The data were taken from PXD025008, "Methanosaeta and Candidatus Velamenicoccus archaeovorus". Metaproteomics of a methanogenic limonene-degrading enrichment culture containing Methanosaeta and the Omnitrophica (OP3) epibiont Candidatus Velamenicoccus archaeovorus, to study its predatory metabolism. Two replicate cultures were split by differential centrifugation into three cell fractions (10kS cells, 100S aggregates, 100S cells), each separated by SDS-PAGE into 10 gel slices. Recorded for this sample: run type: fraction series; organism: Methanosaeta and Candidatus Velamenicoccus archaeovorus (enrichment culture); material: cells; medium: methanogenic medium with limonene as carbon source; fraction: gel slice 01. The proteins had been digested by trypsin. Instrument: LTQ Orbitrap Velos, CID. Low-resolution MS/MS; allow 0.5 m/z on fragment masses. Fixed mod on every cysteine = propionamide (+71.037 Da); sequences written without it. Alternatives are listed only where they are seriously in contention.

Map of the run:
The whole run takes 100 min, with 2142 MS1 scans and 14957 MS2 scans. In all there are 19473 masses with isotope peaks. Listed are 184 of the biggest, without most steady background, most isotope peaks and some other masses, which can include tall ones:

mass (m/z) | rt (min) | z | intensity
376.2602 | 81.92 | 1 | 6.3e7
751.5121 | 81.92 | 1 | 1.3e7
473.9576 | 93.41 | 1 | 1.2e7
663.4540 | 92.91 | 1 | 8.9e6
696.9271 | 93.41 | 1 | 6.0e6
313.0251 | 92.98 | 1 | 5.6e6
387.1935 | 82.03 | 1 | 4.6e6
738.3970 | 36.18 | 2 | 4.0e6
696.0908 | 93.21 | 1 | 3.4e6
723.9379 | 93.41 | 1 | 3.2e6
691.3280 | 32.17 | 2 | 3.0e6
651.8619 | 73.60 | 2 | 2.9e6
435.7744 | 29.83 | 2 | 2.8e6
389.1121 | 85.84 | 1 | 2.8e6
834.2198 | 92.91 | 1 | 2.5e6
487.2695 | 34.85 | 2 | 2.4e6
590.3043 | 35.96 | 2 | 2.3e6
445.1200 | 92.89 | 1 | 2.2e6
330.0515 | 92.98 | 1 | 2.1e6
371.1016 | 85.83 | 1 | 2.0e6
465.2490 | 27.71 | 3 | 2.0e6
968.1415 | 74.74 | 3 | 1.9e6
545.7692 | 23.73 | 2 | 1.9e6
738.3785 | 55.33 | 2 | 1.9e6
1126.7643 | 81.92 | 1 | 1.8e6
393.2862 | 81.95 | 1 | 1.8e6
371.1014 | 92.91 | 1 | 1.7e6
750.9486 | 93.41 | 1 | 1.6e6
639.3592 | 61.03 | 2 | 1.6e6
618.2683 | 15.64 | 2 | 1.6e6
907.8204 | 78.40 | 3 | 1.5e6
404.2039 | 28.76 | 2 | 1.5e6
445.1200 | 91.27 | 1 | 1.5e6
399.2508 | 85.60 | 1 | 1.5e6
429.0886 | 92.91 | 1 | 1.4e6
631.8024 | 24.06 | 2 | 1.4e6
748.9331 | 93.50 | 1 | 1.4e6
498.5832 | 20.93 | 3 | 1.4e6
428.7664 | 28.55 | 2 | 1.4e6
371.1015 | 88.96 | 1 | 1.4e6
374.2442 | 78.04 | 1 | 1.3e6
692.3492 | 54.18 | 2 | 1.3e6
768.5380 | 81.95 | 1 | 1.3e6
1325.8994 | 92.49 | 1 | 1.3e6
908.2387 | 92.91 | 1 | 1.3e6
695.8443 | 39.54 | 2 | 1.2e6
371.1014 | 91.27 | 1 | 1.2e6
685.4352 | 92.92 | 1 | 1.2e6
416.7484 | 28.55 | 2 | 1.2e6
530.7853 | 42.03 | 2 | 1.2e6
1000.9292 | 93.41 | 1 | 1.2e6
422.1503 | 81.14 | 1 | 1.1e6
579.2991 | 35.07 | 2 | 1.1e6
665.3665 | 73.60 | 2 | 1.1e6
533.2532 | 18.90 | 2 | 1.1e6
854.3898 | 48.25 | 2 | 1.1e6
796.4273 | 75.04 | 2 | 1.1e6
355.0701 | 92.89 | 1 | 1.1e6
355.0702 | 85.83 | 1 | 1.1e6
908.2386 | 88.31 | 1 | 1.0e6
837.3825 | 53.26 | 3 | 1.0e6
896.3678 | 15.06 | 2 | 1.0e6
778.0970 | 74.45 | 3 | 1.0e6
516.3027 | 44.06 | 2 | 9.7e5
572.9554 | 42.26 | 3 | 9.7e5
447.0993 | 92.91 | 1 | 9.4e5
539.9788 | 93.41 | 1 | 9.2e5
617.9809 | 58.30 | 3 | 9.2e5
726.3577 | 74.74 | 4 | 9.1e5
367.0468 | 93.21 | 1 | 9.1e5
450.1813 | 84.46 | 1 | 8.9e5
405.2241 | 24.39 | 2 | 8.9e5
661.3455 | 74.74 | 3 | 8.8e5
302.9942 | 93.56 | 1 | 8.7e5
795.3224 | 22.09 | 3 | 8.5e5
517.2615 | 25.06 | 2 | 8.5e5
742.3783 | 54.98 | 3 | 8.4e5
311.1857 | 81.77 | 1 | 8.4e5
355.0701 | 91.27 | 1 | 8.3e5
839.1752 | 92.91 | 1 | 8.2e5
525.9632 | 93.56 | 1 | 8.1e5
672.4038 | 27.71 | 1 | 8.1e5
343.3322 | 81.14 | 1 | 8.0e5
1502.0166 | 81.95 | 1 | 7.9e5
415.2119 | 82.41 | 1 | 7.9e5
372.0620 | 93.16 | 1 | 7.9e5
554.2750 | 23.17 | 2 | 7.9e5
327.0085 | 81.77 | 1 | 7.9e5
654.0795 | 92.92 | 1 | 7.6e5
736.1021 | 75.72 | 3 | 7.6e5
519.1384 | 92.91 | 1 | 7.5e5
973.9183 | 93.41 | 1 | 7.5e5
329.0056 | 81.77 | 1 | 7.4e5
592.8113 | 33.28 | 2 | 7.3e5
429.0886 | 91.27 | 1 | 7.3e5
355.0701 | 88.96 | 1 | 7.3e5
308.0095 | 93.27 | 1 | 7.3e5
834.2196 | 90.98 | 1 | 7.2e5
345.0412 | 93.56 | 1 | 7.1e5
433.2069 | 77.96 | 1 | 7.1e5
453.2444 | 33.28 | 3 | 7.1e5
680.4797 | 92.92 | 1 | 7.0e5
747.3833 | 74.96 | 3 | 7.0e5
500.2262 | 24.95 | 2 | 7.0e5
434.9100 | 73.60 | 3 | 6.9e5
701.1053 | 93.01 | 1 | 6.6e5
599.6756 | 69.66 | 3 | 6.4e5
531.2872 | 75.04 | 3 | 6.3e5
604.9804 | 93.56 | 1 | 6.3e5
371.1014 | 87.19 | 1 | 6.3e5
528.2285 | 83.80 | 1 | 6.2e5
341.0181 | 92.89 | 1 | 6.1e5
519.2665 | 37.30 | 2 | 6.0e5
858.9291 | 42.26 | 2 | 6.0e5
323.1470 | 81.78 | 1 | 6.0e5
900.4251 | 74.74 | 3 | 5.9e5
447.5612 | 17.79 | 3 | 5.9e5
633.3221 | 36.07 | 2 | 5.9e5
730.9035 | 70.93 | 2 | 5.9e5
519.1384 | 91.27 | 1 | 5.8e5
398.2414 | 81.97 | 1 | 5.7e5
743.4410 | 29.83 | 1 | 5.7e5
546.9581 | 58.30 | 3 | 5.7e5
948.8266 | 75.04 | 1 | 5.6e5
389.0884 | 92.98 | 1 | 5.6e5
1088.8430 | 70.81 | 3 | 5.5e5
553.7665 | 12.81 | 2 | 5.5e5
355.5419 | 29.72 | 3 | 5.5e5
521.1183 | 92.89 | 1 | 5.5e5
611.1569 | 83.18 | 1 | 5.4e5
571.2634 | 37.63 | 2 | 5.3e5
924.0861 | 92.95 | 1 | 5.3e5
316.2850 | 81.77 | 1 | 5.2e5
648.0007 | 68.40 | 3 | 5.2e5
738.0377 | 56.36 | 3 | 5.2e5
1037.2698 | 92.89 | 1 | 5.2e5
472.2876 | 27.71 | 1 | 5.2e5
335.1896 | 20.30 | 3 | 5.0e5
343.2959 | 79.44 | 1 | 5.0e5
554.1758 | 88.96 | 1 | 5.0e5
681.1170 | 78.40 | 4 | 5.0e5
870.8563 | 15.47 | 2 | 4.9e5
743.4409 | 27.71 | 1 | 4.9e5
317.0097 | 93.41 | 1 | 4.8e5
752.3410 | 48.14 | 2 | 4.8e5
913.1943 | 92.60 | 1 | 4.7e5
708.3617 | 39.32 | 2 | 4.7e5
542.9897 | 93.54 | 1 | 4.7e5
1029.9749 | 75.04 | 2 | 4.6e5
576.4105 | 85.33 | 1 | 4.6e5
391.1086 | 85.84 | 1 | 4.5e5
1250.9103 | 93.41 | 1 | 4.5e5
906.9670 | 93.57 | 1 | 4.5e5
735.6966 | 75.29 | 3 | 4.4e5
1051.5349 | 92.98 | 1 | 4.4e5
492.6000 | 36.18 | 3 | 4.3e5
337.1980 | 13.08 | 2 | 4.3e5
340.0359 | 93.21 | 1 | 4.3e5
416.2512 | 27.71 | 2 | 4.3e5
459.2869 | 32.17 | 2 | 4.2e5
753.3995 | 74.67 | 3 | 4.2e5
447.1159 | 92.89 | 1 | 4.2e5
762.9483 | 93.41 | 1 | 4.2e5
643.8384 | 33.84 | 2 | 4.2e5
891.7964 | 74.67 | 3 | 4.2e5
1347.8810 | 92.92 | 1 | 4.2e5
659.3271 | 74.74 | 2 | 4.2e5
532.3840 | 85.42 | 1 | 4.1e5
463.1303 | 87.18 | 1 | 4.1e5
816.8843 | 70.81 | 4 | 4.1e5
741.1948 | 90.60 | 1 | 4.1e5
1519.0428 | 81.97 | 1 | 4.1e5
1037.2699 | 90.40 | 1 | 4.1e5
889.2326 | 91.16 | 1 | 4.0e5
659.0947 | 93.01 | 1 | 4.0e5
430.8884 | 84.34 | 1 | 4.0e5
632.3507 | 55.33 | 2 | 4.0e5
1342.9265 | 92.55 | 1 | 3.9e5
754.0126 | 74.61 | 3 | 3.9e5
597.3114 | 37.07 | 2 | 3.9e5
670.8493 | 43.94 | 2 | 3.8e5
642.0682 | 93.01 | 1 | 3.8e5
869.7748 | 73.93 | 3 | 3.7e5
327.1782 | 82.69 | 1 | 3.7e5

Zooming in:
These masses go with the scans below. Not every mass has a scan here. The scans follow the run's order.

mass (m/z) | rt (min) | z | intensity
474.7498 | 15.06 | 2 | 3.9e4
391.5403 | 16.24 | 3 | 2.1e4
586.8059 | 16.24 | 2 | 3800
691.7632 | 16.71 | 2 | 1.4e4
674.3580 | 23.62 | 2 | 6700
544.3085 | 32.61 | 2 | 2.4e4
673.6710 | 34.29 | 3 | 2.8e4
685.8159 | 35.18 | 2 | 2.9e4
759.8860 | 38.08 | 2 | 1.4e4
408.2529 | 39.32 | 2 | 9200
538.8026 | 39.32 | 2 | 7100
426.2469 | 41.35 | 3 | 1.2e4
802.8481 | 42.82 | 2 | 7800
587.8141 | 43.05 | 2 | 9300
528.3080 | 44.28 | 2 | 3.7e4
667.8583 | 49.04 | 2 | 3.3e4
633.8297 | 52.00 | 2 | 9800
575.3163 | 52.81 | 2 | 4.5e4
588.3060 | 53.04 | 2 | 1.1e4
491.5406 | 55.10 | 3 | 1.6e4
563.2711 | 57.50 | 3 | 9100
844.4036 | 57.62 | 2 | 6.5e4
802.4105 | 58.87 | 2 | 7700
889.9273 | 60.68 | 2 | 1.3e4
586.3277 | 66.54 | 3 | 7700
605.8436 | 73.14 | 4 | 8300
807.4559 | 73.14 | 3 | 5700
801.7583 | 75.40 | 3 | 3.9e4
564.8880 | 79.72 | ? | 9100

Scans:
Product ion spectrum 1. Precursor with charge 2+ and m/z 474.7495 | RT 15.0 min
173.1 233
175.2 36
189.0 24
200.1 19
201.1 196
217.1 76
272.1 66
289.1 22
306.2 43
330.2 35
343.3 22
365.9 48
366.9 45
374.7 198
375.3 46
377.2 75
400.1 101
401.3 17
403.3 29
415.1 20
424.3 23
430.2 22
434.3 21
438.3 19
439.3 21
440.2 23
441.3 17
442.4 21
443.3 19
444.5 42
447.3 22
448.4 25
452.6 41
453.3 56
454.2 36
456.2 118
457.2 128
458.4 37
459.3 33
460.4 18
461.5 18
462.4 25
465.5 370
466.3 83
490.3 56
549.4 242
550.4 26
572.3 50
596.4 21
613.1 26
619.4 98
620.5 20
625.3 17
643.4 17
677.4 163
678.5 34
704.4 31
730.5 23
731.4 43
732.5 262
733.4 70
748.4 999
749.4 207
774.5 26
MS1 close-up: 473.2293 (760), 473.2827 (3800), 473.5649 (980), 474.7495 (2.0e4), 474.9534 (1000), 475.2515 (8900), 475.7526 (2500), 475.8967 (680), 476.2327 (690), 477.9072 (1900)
Ions assigned: 748.4 y7; 465.5 prec-H2O^2; 549.4 y5; 173.1 a2; 749.4 y7+i; 374.7 y7^2; 201.1 b2; 677.4 y6; 377.2 y3; 272.1 b3; 453.3 b5-H2O; 572.3 b6; 306.2 y2; 731.4 y7-NH3; 175.2 y1; 678.5 y6+i; 774.5 b8; 550.4 y5+i; 730.5 y7-H2O; 289.1 y2-NH3; 643.4 b7; 625.3 b7-H2O
Call: TVAQATAMR
Certainty: very strong, 99%

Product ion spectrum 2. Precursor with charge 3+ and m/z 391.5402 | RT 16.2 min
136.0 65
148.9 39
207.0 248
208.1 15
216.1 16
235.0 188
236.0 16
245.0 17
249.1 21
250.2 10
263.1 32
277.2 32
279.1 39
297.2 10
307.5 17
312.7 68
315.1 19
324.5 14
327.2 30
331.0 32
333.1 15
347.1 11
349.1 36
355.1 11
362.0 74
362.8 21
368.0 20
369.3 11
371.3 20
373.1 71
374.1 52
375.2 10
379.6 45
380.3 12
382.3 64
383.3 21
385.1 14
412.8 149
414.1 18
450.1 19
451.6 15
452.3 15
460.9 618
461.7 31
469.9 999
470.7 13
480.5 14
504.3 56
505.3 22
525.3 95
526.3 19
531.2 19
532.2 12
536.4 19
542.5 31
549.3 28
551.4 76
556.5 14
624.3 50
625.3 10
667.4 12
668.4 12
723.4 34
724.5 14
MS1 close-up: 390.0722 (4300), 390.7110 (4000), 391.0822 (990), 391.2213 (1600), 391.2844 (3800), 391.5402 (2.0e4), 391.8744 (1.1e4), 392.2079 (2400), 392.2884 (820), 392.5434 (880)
Ions assigned: 469.9 y9^2; 460.9 y9-H2O^2; 207.0 a2; 235.0 b2; 412.8 y8^2; 525.3 y5; 551.4 y10^2; 312.7 y6^2; 136.0 Imm-Y; 624.3 y6; 349.1 b3; 723.4 y7; 263.1 y5^2; 549.3 b5; 526.3 y5+i; 724.5 y7+i; 625.3 y6+i
Call: AYNTVVPHSGK
Certainty: very strong, 99%

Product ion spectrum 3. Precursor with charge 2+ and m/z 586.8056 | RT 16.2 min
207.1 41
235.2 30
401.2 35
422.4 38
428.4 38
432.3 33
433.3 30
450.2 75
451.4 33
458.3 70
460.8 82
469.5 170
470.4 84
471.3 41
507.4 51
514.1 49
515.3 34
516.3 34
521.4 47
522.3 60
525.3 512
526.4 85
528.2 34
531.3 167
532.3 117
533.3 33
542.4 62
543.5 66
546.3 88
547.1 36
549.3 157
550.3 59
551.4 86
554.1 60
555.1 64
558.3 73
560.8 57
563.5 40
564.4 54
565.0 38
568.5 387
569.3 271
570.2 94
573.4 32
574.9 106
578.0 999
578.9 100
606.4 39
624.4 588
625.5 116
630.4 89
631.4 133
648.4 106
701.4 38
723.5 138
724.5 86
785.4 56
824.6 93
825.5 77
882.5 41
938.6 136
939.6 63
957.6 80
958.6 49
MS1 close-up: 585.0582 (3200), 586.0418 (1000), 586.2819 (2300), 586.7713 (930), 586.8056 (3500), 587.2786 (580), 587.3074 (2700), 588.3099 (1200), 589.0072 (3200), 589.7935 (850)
The same neutral mass as scan 2, at another charge and at about the same time. The peaks in common include that scan's b2, b5, y5, y6, y7 and y10^2.
Ions assigned: 578.0 prec-H2O^2; 624.4 y6; 525.3 y5; 531.3 b5-H2O; 549.3 b5; 723.5 y7; 938.6 y9; 631.4 b6-NH3; 625.5 y6+i; 648.4 b6; 824.6 y8; 630.4 b6-H2O; 551.4 y10^2; 526.4 y5+i; 460.8 y9-H2O^2; 450.2 b4; 939.6 y9+i; 550.3 b5+i; 507.4 y5-H2O; 207.1 a2; 882.5 b8; 606.4 y6-H2O; 428.4 y4; 432.3 b4-H2O; 235.2 b2
Call: AYNTVVPHSGK
Certainty: very strong, 99%

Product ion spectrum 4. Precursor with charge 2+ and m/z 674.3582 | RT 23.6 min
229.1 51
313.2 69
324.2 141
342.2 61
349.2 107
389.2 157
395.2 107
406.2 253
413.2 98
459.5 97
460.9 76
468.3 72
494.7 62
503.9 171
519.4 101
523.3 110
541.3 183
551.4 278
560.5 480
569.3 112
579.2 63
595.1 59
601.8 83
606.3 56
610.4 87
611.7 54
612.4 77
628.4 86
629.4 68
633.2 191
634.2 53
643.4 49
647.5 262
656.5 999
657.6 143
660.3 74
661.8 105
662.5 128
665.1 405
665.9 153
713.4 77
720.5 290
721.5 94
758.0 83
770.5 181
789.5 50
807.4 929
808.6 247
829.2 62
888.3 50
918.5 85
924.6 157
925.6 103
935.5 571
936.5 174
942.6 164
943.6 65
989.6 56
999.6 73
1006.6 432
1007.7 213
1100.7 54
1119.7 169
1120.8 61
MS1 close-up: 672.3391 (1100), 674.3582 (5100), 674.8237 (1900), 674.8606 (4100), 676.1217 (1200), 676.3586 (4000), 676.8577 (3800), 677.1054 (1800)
Ions assigned: 807.4 y8; 935.5 y9; 560.5 y11^2; 1006.6 y10; 665.1 prec-H2O^2; 720.5 y7; 406.2 y4; 808.6 y8+i; 1007.7 y10+i; 541.3 b5; 936.5 y9+i; 503.9 y10^2; 1119.7 y11; 942.6 b9; 924.6 b9-H2O; 324.2 b3-H2O; 523.3 b5-H2O; 395.2 b4-H2O; 349.2 y3; 519.4 y5; 413.2 b4; 721.5 y7+i; 610.4 b6-H2O; 628.4 b6; 918.5 y9-NH3; 999.6 b10; 468.3 y9^2; 943.6 b9+i; 342.2 b3; 1120.8 y11+i; 989.6 y10-NH3; 1100.7 b11; 229.1 b2; 789.5 y8-H2O
Call: EVIAQSSNIGTTK
Certainty: very strong, 99%

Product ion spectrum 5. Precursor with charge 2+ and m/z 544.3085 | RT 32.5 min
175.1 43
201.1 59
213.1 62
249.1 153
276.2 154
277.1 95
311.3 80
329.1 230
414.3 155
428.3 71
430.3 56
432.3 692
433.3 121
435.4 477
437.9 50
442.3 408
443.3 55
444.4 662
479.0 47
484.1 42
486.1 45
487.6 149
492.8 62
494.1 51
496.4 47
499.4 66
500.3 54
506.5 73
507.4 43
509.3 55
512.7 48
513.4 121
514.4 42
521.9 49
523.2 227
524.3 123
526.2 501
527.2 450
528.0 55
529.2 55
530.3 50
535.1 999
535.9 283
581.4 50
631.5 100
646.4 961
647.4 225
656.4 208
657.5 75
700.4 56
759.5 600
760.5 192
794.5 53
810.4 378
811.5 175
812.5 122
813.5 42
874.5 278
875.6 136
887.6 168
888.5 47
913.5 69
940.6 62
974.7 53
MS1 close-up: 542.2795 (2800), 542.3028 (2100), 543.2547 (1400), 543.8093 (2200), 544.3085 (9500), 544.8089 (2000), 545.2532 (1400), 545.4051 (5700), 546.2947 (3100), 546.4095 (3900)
Ions assigned: 535.1 prec-H2O^2; 646.4 y6; 432.3 y4; 444.4 y8^2; 759.5 y7; 435.4 y8-H2O^2; 442.3 b4; 329.1 b3; 647.4 y6+i; 656.4 b6; 760.5 y7+i; 887.6 y8; 414.3 a4 or y4-H2O; 276.2 y2; 812.5 b8; 433.3 y4+i; 513.4 a5; 311.3 b3-H2O; 657.5 b6+i; 913.5 b9; 201.1 b2; 529.2 y5-H2O; 443.3 b4+i; 974.7 y9; 794.5 b8-H2O; 888.5 y8+i; 175.1 y1; 813.5 b8+i
Call: LSQLVDGVTR
Certainty: very strong, 99%

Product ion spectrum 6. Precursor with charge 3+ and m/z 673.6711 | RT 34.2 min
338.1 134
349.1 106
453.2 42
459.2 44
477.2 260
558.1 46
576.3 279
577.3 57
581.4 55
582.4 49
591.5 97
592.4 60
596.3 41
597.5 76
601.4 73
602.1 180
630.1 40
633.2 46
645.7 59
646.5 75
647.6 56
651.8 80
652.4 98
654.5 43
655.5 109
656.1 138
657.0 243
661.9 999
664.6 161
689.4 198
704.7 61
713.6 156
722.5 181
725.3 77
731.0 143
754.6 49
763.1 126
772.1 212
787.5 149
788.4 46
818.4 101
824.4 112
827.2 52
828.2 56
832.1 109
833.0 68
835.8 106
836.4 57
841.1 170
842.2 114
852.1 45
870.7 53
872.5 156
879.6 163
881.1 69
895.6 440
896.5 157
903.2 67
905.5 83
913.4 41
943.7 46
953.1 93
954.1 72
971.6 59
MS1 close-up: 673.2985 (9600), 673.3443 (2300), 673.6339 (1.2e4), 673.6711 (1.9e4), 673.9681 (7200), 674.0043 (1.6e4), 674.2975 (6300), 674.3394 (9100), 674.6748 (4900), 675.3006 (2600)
Ions assigned: 895.6 b8-H2O; 576.3 y5; 477.2 y4; 657.0 b12-H2O^2; 772.1 b14^2; 689.4 y6; 722.5 b13^2; 879.6 b16^2; 824.4 y15^2 or b7-H2O; 835.8 b15^2; 349.1 y3; 818.4 y7; 905.5 y8; 725.3 b6-H2O; 601.4 b11^2; 881.1 y16^2; 577.3 y5+i; 459.2 y4-H2O; 913.4 b8; 596.3 b5-H2O
Call: EELNKEVASNSELVQSSR
Certainty: very strong, 99%

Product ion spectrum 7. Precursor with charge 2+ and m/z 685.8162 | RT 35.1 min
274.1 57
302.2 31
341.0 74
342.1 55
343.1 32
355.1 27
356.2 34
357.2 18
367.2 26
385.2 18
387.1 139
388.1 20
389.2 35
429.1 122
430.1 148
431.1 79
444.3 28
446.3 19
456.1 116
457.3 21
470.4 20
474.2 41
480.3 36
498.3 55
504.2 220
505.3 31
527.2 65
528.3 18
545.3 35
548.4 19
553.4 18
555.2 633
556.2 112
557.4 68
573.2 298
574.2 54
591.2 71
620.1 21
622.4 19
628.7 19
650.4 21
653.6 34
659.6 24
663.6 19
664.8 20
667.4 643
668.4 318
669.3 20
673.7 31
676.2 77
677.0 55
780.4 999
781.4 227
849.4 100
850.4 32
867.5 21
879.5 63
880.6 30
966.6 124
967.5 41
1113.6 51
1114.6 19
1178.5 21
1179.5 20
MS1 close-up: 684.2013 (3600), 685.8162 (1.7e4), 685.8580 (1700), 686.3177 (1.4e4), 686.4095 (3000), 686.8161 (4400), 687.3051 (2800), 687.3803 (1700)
Ions assigned: 780.4 y6; 667.4 y5; 668.4 y5+i; 573.2 b5-H2O; 781.4 y6+i; 504.2 y4; 387.1 b3-H2O; 966.6 y8; 849.4 b7-H2O; 591.2 b5; 879.5 y7; 274.1 y2; 1113.6 y9; 474.2 b4-H2O; 967.5 y8+i; 389.2 y3; 505.3 y4+i; 880.6 y7+i; 1178.5 b10-H2O; 867.5 b7; 650.4 y5-NH3; 1114.6 y9+i
Call: EQM[Oxidation]SVLYDDVR
Certainty: very strong, 99%

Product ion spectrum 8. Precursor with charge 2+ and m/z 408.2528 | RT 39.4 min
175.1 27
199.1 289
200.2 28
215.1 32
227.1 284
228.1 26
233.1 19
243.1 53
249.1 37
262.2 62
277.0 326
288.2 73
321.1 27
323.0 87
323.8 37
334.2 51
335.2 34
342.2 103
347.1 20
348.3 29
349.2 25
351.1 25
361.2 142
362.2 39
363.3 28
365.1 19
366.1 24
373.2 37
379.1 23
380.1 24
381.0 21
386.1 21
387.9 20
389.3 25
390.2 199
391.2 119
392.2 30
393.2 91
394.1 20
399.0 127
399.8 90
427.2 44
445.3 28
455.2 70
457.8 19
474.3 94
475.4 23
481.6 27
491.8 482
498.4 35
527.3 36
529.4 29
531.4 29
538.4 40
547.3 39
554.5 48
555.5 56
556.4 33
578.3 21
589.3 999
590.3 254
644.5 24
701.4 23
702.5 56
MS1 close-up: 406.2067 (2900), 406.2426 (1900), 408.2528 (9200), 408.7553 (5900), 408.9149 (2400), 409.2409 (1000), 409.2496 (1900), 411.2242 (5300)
Ions assigned: 589.3 y5; 199.1 a2; 227.1 b2; 590.3 y5+i; 361.2 y3; 399.0 prec-H2O^2; 342.2 b3; 474.3 y4; 455.2 b4; 262.2 y2; 702.5 y6; 554.5 b5; 362.2 y3+i; 175.1 y1; 475.4 y4+i
Call: LLDIVSR
Certainty: very strong, 99%

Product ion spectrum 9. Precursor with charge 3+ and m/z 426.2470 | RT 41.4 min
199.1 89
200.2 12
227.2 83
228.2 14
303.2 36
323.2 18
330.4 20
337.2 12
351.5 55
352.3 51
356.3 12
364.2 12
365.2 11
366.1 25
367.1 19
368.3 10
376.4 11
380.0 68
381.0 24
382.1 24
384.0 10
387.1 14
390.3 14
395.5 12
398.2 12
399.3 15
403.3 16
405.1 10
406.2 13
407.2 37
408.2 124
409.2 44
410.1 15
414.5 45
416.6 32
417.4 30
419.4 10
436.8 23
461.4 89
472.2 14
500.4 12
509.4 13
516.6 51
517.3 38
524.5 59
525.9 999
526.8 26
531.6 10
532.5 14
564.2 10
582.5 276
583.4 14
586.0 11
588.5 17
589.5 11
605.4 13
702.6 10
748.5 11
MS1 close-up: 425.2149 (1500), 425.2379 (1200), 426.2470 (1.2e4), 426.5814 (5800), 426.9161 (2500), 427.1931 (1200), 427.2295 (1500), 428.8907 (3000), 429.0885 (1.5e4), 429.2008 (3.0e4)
Ions assigned: 525.9 y9^2; 582.5 y10^2; 199.1 a2; 461.4 y8^2; 227.2 b2; 380.0 y7^2; 303.2 y2; 330.4 y6^2
Call: ILEYVGAIDKR
Certainty: very strong, 99%

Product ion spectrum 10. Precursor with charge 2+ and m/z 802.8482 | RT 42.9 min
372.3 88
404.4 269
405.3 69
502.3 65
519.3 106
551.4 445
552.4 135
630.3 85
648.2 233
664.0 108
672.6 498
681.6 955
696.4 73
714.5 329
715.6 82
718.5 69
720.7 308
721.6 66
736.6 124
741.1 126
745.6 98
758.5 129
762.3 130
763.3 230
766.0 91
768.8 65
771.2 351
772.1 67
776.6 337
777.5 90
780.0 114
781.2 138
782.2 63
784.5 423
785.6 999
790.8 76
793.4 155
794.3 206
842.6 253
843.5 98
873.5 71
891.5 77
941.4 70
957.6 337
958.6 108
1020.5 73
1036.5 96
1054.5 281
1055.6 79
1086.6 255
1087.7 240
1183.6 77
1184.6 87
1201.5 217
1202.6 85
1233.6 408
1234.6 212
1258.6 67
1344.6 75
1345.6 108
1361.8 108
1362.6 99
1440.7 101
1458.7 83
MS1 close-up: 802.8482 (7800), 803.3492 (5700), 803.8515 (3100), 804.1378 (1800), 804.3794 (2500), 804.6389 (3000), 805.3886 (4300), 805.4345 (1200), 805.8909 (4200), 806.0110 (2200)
Ions assigned: 681.6 y11^2; 672.6 y11-H2O^2; 551.4 y5; 1233.6 y10; 957.6 y8; 714.5 y6; 1054.5 b8; 404.4 y4; 1086.6 y9; 842.6 y7; 648.2 b5; 763.3 b6; 1201.5 b9; 1234.6 y10+i; 552.4 y5+i; 736.6 y12-H2O^2; 1361.8 y11; 1345.6 b11; 958.6 y8+i; 519.3 b4; 1440.7 b12-H2O; 1362.6 y11+i; 843.5 y7+i; 745.6 y12^2; 1036.5 b8-H2O; 372.3 b3; 1184.6 b9-NH3; 630.3 b5-H2O; 1202.6 b9+i; 1458.7 b12; 715.6 y6+i; 1055.6 b8+i; 891.5 b7; 1183.6 b9-H2O; 1344.6 y11-NH3; 696.4 y6-H2O; 873.5 b7-H2O; 405.3 y4+i; 1258.6 b10; 502.3 b4-NH3
Call: DQQM[Oxidation]EDQYFGSIK
Certainty: very strong, 99%

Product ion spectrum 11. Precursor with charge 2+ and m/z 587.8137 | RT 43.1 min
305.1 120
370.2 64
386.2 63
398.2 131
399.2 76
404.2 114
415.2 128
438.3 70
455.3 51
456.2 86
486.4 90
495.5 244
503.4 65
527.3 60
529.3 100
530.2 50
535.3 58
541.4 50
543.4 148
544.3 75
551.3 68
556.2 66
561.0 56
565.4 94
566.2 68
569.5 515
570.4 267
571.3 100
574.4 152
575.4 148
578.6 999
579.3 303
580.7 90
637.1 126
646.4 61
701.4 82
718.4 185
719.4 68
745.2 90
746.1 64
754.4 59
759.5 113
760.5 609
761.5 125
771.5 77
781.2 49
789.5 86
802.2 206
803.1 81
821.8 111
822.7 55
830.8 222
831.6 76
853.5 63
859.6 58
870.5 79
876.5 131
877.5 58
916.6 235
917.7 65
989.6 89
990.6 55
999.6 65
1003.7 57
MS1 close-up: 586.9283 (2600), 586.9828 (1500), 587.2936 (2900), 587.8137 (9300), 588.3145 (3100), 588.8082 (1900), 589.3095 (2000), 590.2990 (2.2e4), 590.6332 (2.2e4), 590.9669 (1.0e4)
Ions assigned: 578.6 prec-H2O^2; 760.5 y7; 916.6 y9; 574.4 y6; 398.2 b5-NH3; 415.2 b5; 761.5 y7+i; 305.1 y3; 404.2 y4; 486.4 y5-NH3; 870.5 b9; 917.7 y9+i; 503.4 y5; 853.5 b9-NH3; 754.4 b8-NH3; 859.6 y8; 1003.7 y10
Call: NGSGVWAVVSAK
Certainty: very strong, 99%

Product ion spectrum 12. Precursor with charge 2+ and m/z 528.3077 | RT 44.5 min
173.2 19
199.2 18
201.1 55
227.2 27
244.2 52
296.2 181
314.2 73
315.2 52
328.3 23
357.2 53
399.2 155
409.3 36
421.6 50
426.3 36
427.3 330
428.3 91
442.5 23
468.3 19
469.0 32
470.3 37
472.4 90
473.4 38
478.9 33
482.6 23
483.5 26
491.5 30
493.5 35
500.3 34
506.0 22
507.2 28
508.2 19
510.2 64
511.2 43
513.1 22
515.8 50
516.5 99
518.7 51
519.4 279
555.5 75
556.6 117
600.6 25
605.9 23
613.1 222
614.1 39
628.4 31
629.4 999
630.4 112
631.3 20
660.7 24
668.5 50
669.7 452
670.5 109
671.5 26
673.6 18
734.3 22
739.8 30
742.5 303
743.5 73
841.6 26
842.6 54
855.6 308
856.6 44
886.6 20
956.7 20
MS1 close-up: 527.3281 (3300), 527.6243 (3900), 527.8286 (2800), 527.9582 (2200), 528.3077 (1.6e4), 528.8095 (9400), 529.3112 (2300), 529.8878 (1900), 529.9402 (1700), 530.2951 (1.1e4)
Ions assigned: nothing assigned
Call: not identified

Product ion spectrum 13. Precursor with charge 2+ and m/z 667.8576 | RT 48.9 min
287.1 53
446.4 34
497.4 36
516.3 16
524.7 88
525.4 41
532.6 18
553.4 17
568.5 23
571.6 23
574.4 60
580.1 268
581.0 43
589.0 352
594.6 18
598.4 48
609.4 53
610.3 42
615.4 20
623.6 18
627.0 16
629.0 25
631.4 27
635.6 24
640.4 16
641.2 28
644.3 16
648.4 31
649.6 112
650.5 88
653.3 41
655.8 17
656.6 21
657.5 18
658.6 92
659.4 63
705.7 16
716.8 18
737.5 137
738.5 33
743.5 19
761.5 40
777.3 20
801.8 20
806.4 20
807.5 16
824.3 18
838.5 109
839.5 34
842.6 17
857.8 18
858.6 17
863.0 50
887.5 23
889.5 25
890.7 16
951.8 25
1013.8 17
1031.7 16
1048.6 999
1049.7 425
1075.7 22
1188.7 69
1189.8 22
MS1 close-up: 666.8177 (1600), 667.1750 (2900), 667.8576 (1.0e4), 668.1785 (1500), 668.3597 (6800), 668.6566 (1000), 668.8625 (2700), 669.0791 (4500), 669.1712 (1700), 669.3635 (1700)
Ions assigned: 1048.6 y8; 1049.7 y8+i; 589.0 y9^2; 580.1 y9-H2O^2; 737.5 y5; 838.5 y6; 658.6 prec-H2O^2; 524.7 y8^2; 1188.7 b10; 574.4 y4; 287.1 b3; 598.4 b6; 761.5 b7; 497.4 b5; 839.5 y6+i; 446.4 y3; 738.5 y5+i; 889.5 b8; 1189.8 b10+i; 1075.7 b9; 890.7 b8+i
Call: SAQPLTYQWIK
Certainty: very strong, 99%

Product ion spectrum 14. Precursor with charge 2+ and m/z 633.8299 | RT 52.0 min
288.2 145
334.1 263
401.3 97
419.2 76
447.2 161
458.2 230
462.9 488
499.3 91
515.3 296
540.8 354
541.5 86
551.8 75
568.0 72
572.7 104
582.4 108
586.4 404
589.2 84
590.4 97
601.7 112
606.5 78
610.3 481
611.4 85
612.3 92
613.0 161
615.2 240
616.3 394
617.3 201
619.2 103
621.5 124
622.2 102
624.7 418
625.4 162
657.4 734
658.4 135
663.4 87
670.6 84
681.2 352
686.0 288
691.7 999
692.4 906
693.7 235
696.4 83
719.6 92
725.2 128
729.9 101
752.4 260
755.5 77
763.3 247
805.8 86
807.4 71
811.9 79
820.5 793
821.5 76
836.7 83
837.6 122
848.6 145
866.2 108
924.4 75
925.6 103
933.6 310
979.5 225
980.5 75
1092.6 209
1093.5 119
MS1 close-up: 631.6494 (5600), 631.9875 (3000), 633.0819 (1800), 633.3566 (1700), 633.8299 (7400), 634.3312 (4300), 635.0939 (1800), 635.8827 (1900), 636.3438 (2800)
Ions assigned: 820.5 y7; 657.4 y6; 610.3 b5; 624.7 prec-H2O^2; 586.4 y5; 540.8 y9^2; 681.2 b6; 933.6 y8; 515.3 y4; 334.1 b3; 752.4 b7; 979.5 b9; 1092.6 b10; 447.2 b4; 288.2 y2; 658.4 y6+i; 1093.5 b10+i; 401.3 y3; 663.4 b6-H2O; 611.4 b5+i; 419.2 a4; 821.5 y7+i; 980.5 b9+i
Call: DAM[Oxidation]LYAANILR
Certainty: very strong, 99%

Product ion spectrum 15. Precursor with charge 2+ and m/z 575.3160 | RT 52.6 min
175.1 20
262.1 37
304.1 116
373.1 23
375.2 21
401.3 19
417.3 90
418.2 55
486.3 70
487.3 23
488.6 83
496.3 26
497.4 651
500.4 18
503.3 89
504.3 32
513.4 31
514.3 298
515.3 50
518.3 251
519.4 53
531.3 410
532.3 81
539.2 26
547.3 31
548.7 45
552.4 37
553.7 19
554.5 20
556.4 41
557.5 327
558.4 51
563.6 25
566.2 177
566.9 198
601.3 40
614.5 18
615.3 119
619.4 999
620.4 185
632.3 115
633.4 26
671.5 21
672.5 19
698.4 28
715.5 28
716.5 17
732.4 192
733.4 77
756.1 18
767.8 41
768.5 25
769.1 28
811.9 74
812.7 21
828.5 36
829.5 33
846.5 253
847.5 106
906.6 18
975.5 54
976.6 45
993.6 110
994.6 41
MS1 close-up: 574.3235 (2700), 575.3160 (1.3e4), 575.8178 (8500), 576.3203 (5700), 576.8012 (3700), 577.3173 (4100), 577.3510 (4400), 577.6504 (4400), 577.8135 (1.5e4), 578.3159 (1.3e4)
Ions assigned: 619.4 y5; 497.4 y8^2; 531.3 b5; 514.3 b5-NH3; 846.5 y7 or b8; 518.3 y4; 732.4 y6; 620.4 y5+i; 566.2 prec-H2O^2; 615.3 b6-NH3; 304.1 y2 or b3; 632.3 b6; 993.6 y8; 417.3 y3; 503.3 a5; 532.3 b5+i; 418.2 b4; 519.4 y4+i; 515.3 b5-NH3+i; 994.6 y8+i; 601.3 y5-H2O; 513.4 b5-H2O; 633.4 b6+i; 175.1 y1
Call: GVFNITTLER
Certainty: very strong, 99%

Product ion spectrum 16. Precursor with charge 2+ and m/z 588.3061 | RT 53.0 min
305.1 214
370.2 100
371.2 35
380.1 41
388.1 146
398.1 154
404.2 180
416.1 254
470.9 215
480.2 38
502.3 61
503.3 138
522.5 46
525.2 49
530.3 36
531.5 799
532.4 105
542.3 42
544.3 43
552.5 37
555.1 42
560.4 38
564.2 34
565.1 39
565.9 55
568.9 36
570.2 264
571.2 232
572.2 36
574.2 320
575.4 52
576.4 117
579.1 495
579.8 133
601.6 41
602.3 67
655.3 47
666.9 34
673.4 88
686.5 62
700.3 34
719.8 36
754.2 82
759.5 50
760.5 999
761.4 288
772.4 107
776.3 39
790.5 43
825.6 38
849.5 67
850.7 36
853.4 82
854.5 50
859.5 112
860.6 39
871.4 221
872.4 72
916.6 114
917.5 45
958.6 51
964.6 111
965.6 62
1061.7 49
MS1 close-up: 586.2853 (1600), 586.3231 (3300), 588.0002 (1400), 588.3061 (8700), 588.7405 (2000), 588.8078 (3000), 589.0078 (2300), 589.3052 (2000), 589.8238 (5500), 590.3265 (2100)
Compared with scan 11, the neutral mass is about 0.98 Da heavier. Recurring here: that scan's y3, y4, y5, y6, y7, y8 and y9.
Ions assigned: 760.5 y7; 579.1 prec-H2O^2; 574.2 y6; 761.4 y7+i; 416.1 b5; 871.4 b9; 305.1 y3; 404.2 y4; 398.1 b5-H2O; 388.1 a5; 503.3 y5; 916.6 y9; 859.5 y8; 772.4 b8; 673.4 b7; 853.4 b9-H2O; 754.2 b8-H2O; 872.4 b9+i; 602.3 b6; 502.3 y10^2; 575.4 y6+i; 958.6 b10; 655.3 b7-H2O; 917.5 y9+i; 860.6 y8+i
Call: N[Deamidated]GSGVWAVVSAK
Certainty: very strong, 98%

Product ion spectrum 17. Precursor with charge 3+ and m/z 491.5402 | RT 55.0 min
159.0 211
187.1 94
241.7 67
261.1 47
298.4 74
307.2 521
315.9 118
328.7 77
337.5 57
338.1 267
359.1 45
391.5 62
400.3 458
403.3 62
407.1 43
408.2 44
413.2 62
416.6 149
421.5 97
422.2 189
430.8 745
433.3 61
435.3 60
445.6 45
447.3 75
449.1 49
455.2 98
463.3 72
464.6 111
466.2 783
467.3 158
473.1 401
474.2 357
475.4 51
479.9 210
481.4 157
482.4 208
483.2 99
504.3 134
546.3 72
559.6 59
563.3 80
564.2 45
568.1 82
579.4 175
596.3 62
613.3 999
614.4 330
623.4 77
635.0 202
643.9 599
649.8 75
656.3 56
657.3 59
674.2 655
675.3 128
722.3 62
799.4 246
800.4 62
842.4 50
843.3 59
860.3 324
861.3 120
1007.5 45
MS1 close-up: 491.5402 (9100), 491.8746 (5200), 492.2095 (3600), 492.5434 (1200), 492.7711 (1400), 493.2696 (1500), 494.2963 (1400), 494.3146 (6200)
Ions assigned: 613.3 y4; 466.2 y3; 430.8 b7^2; 674.2 b6; 643.9 y9^2; 307.2 y4^2; 400.3 y5^2; 614.4 y4+i; 860.3 b7; 338.1 y2; 799.4 y5; 635.0 y9-H2O^2; 579.4 y8^2; 467.3 y3+i; 504.3 b8^2; 675.3 b6+i; 861.3 b7+i; 464.6 y6^2; 187.1 b2; 568.1 b9^2; 328.7 b6-H2O^2; 649.8 b10^2; 546.3 b5; 800.4 y5+i; 413.2 b4-H2O; 596.3 y4-NH3; 843.3 b7-NH3; 842.4 b7-H2O; 1007.5 b8
Call: DAEDDQWFQYR
Certainty: very strong, 99%

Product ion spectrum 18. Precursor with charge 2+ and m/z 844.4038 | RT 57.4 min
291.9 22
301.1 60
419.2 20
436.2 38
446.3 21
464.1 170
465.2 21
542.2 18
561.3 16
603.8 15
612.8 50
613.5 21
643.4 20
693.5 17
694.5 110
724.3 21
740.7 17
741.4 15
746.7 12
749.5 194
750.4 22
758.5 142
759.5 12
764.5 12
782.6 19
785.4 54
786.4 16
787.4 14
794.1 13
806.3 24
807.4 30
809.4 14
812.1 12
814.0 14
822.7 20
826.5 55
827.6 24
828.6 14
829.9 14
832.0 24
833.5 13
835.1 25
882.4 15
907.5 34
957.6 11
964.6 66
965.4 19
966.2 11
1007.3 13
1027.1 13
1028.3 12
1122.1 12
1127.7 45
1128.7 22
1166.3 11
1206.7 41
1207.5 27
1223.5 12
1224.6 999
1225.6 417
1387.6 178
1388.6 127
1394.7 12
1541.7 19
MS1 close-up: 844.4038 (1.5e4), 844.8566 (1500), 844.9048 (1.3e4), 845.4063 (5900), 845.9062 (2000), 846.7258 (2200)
Ions assigned: 1224.6 y10; 1225.6 y10+i; 749.5 y12-H2O^2; 1387.6 y11; 464.1 b4; 758.5 y12^2; 1388.6 y11+i; 694.5 y11^2; 964.6 y8; 301.1 b3; 612.8 y10^2; 1206.7 y10-H2O; 436.2 a4; 907.5 y7; 806.3 y6; 446.3 b4-H2O; 465.2 b4+i; 724.3 b6; 643.4 y5; 1541.7 b13; 965.4 y8+i; 882.4 b8
Call: TAQYPYGTYTTFFK
Certainty: very strong, 99%

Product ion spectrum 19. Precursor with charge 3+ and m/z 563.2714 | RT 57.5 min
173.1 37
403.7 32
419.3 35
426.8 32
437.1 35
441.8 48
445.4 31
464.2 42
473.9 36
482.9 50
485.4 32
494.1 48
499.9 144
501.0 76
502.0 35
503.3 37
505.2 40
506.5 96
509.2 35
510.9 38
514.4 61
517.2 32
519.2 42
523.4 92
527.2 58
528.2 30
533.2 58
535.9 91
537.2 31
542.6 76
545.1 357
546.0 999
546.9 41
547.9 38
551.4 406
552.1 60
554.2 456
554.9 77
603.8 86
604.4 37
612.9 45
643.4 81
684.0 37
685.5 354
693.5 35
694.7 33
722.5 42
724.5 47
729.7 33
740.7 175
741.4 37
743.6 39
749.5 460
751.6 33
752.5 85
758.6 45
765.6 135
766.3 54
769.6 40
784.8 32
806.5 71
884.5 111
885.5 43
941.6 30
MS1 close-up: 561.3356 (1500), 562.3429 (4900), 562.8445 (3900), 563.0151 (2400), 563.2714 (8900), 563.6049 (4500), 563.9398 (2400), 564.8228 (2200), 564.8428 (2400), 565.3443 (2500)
Same neutral mass as scan 18, in a different charge state and at about the same time. Recurring here: that scan's b4, b6, y5, y6, y10^2 and y12^2.
Ions assigned: 749.5 y12-H2O^2; 685.5 y11-H2O^2; 523.4 b9^2; 603.8 y10-H2O^2; 643.4 y5; 806.5 y6; 482.9 y8^2; 724.5 b6; 758.6 y12^2; 612.9 y10^2; 464.2 b4; 173.1 b2
Call: TAQYPYGTYTTFFK
Certainty: very strong, 99%

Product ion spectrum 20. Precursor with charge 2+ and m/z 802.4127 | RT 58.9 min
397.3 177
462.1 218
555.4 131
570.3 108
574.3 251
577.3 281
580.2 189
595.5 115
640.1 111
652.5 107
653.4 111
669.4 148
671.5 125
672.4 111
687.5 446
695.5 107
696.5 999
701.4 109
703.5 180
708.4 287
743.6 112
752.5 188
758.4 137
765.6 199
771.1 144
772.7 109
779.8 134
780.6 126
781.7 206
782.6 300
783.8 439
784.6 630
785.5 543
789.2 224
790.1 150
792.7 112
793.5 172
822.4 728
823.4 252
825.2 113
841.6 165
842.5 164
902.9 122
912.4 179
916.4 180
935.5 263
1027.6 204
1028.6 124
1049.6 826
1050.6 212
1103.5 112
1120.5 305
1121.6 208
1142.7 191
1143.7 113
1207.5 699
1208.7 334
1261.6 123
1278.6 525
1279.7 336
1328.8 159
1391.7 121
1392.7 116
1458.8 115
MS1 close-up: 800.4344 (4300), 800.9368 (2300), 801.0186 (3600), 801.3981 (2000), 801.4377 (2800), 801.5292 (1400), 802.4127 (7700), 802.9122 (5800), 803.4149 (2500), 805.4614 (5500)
Ions assigned: 696.5 y12^2; 1049.6 y8; 822.4 y6; 1207.5 y10; 1278.6 y11; 1279.7 y11+i; 1208.7 y10+i; 1120.5 y9; 782.6 b8; 708.4 y5; 577.3 y4; 935.5 y7; 823.4 y6+i; 462.1 y3; 1050.6 y8+i; 1121.6 y9+i; 1027.6 b10; 1142.7 b11; 397.3 b4; 793.5 prec-H2O^2; 1328.8 b12; 669.4 b7; 555.4 b6; 1028.6 b10+i; 1261.6 y11-NH3; 1391.7 y12; 1392.7 y12+i; 1143.7 b11+i; 1103.5 y9-NH3; 640.1 y11^2; 652.5 b7-NH3
Call: VLIASANLNMDWEK
Certainty: very strong, 99%

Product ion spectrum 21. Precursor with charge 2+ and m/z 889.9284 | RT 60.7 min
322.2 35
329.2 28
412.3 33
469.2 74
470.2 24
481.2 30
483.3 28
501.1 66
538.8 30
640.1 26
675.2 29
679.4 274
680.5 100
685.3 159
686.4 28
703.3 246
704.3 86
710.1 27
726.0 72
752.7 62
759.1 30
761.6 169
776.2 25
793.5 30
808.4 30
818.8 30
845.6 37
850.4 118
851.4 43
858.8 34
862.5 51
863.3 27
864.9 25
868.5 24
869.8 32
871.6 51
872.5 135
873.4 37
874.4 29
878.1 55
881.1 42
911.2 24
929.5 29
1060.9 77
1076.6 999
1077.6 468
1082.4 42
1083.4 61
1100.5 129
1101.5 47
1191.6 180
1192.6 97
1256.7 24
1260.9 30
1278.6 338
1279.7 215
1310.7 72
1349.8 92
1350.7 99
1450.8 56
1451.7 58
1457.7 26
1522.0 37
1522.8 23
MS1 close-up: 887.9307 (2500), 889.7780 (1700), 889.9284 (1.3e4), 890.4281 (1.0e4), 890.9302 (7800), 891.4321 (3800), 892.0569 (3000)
Ions assigned: 1076.6 y9; 1077.6 y9+i; 1278.6 y11; 679.4 y5; 703.3 b7; 1279.7 y11+i; 1191.6 y10; 761.6 y14^2; 685.3 b7-H2O; 1100.5 b11; 850.4 y7; 680.5 y5+i; 1192.6 y10+i; 1349.8 y12; 704.3 b7+i; 469.2 y3; 726.0 y13^2; 1310.7 b13; 501.1 b5; 1083.4 b11-NH3; 1451.7 y13+i; 1450.8 y13; 1101.5 b11+i; 851.4 y7+i; 1082.4 b11-H2O; 881.1 prec-H2O^2; 322.2 y2; 412.3 b4-H2O; 793.5 y6; 538.8 y9^2; 929.5 b9; 483.3 b5-H2O; 329.2 b3; 686.4 b7-H2O+i; 1457.7 b14; 470.2 y3+i
Call: WAATASDPEGNPLFFR
Certainty: very strong, 99%

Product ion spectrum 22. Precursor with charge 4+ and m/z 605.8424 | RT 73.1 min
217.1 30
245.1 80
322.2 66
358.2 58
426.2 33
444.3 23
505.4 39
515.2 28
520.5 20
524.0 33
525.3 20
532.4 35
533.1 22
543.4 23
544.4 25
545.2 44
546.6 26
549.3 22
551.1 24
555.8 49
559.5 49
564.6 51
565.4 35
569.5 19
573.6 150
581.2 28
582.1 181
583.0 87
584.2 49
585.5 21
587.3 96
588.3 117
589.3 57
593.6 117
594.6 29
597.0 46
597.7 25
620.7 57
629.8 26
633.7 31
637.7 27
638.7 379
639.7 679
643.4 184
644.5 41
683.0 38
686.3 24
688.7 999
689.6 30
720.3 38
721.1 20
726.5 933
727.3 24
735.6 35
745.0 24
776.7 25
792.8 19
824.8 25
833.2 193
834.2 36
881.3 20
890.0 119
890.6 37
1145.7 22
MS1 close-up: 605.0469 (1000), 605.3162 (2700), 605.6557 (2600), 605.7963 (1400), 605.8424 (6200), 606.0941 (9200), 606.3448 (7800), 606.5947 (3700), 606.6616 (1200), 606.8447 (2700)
Ions assigned: 726.5 y21^3; 639.7 y19^3; 638.7 y13^2; 833.2 b15^2; 643.4 y7; 582.1 y12^2; 573.6 b10^2 or y12-NH3^2; 890.0 b16^2; 593.6 b16^3; 245.1 b2; 358.2 b3; 644.5 y7+i; 505.4 b4; 532.4 y11^2; 217.1 a2; 745.0 y15^2
Call: DELFGLKENVIVGHLIPAGTGLK
Certainty: very strong, 99%

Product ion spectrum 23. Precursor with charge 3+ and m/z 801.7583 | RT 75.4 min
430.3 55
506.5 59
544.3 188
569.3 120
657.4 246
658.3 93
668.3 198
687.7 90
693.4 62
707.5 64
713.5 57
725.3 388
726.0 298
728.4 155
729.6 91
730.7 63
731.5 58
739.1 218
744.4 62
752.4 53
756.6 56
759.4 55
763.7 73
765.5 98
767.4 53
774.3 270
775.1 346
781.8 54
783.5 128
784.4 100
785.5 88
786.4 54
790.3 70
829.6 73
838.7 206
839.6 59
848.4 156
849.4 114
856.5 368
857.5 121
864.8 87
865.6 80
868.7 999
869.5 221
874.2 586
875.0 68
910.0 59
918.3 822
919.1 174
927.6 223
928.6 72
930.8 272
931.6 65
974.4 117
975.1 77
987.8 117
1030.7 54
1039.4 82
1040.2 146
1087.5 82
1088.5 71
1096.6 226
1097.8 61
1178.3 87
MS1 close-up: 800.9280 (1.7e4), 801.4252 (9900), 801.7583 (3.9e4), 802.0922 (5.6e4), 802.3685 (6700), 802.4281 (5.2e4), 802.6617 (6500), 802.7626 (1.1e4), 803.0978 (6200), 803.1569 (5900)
Ions assigned: 868.7 y17^2; 918.3 y18^2; 874.2 b18^2; 856.5 y9; 930.8 b19^2; 774.3 b15^2; 657.4 y6; 927.6 y10; 739.1 b14^2; 838.7 b17^2; 668.3 b7; 544.3 y5; 728.4 y7; 857.5 y9+i; 569.3 b6; 974.4 y19^2; 987.8 b20^2; 765.5 b15-H2O^2 or b8; 658.3 y6+i; 729.6 y7+i; 1087.5 y21^2; 1039.4 y20^2; 928.6 y10+i; 430.3 y4
Call: DGGPEIVPDVLRDIAGAAINPASR
Certainty: very strong, 99%

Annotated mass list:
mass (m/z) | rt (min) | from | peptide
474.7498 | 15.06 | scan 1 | TVAQATAMR
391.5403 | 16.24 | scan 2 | AYNTVVPHSGK
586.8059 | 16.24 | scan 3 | AYNTVVPHSGK
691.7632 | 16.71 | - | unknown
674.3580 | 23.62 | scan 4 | EVIAQSSNIGTTK
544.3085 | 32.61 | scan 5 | LSQLVDGVTR
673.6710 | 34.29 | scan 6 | EELNKEVASNSELVQSSR
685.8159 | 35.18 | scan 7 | EQM[Oxidation]SVLYDDVR
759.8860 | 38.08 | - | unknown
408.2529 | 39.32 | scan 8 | LLDIVSR
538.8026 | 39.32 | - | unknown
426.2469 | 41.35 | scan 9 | ILEYVGAIDKR
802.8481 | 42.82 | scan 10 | DQQM[Oxidation]EDQYFGSIK
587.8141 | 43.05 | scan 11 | NGSGVWAVVSAK
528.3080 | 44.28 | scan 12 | unknown
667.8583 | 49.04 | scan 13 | SAQPLTYQWIK
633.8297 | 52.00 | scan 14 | DAM[Oxidation]LYAANILR
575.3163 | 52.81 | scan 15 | GVFNITTLER
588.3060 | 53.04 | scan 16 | N[Deamidated]GSGVWAVVSAK
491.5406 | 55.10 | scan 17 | DAEDDQWFQYR
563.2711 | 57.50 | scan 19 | TAQYPYGTYTTFFK
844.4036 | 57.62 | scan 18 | TAQYPYGTYTTFFK
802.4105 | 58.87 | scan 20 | VLIASANLNMDWEK
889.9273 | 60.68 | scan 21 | WAATASDPEGNPLFFR
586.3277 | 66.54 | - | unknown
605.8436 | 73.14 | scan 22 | DELFGLKENVIVGHLIPAGTGLK
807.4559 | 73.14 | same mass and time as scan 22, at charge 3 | DELFGLKENVIVGHLIPAGTGLK
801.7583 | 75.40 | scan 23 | DGGPEIVPDVLRDIAGAAINPASR
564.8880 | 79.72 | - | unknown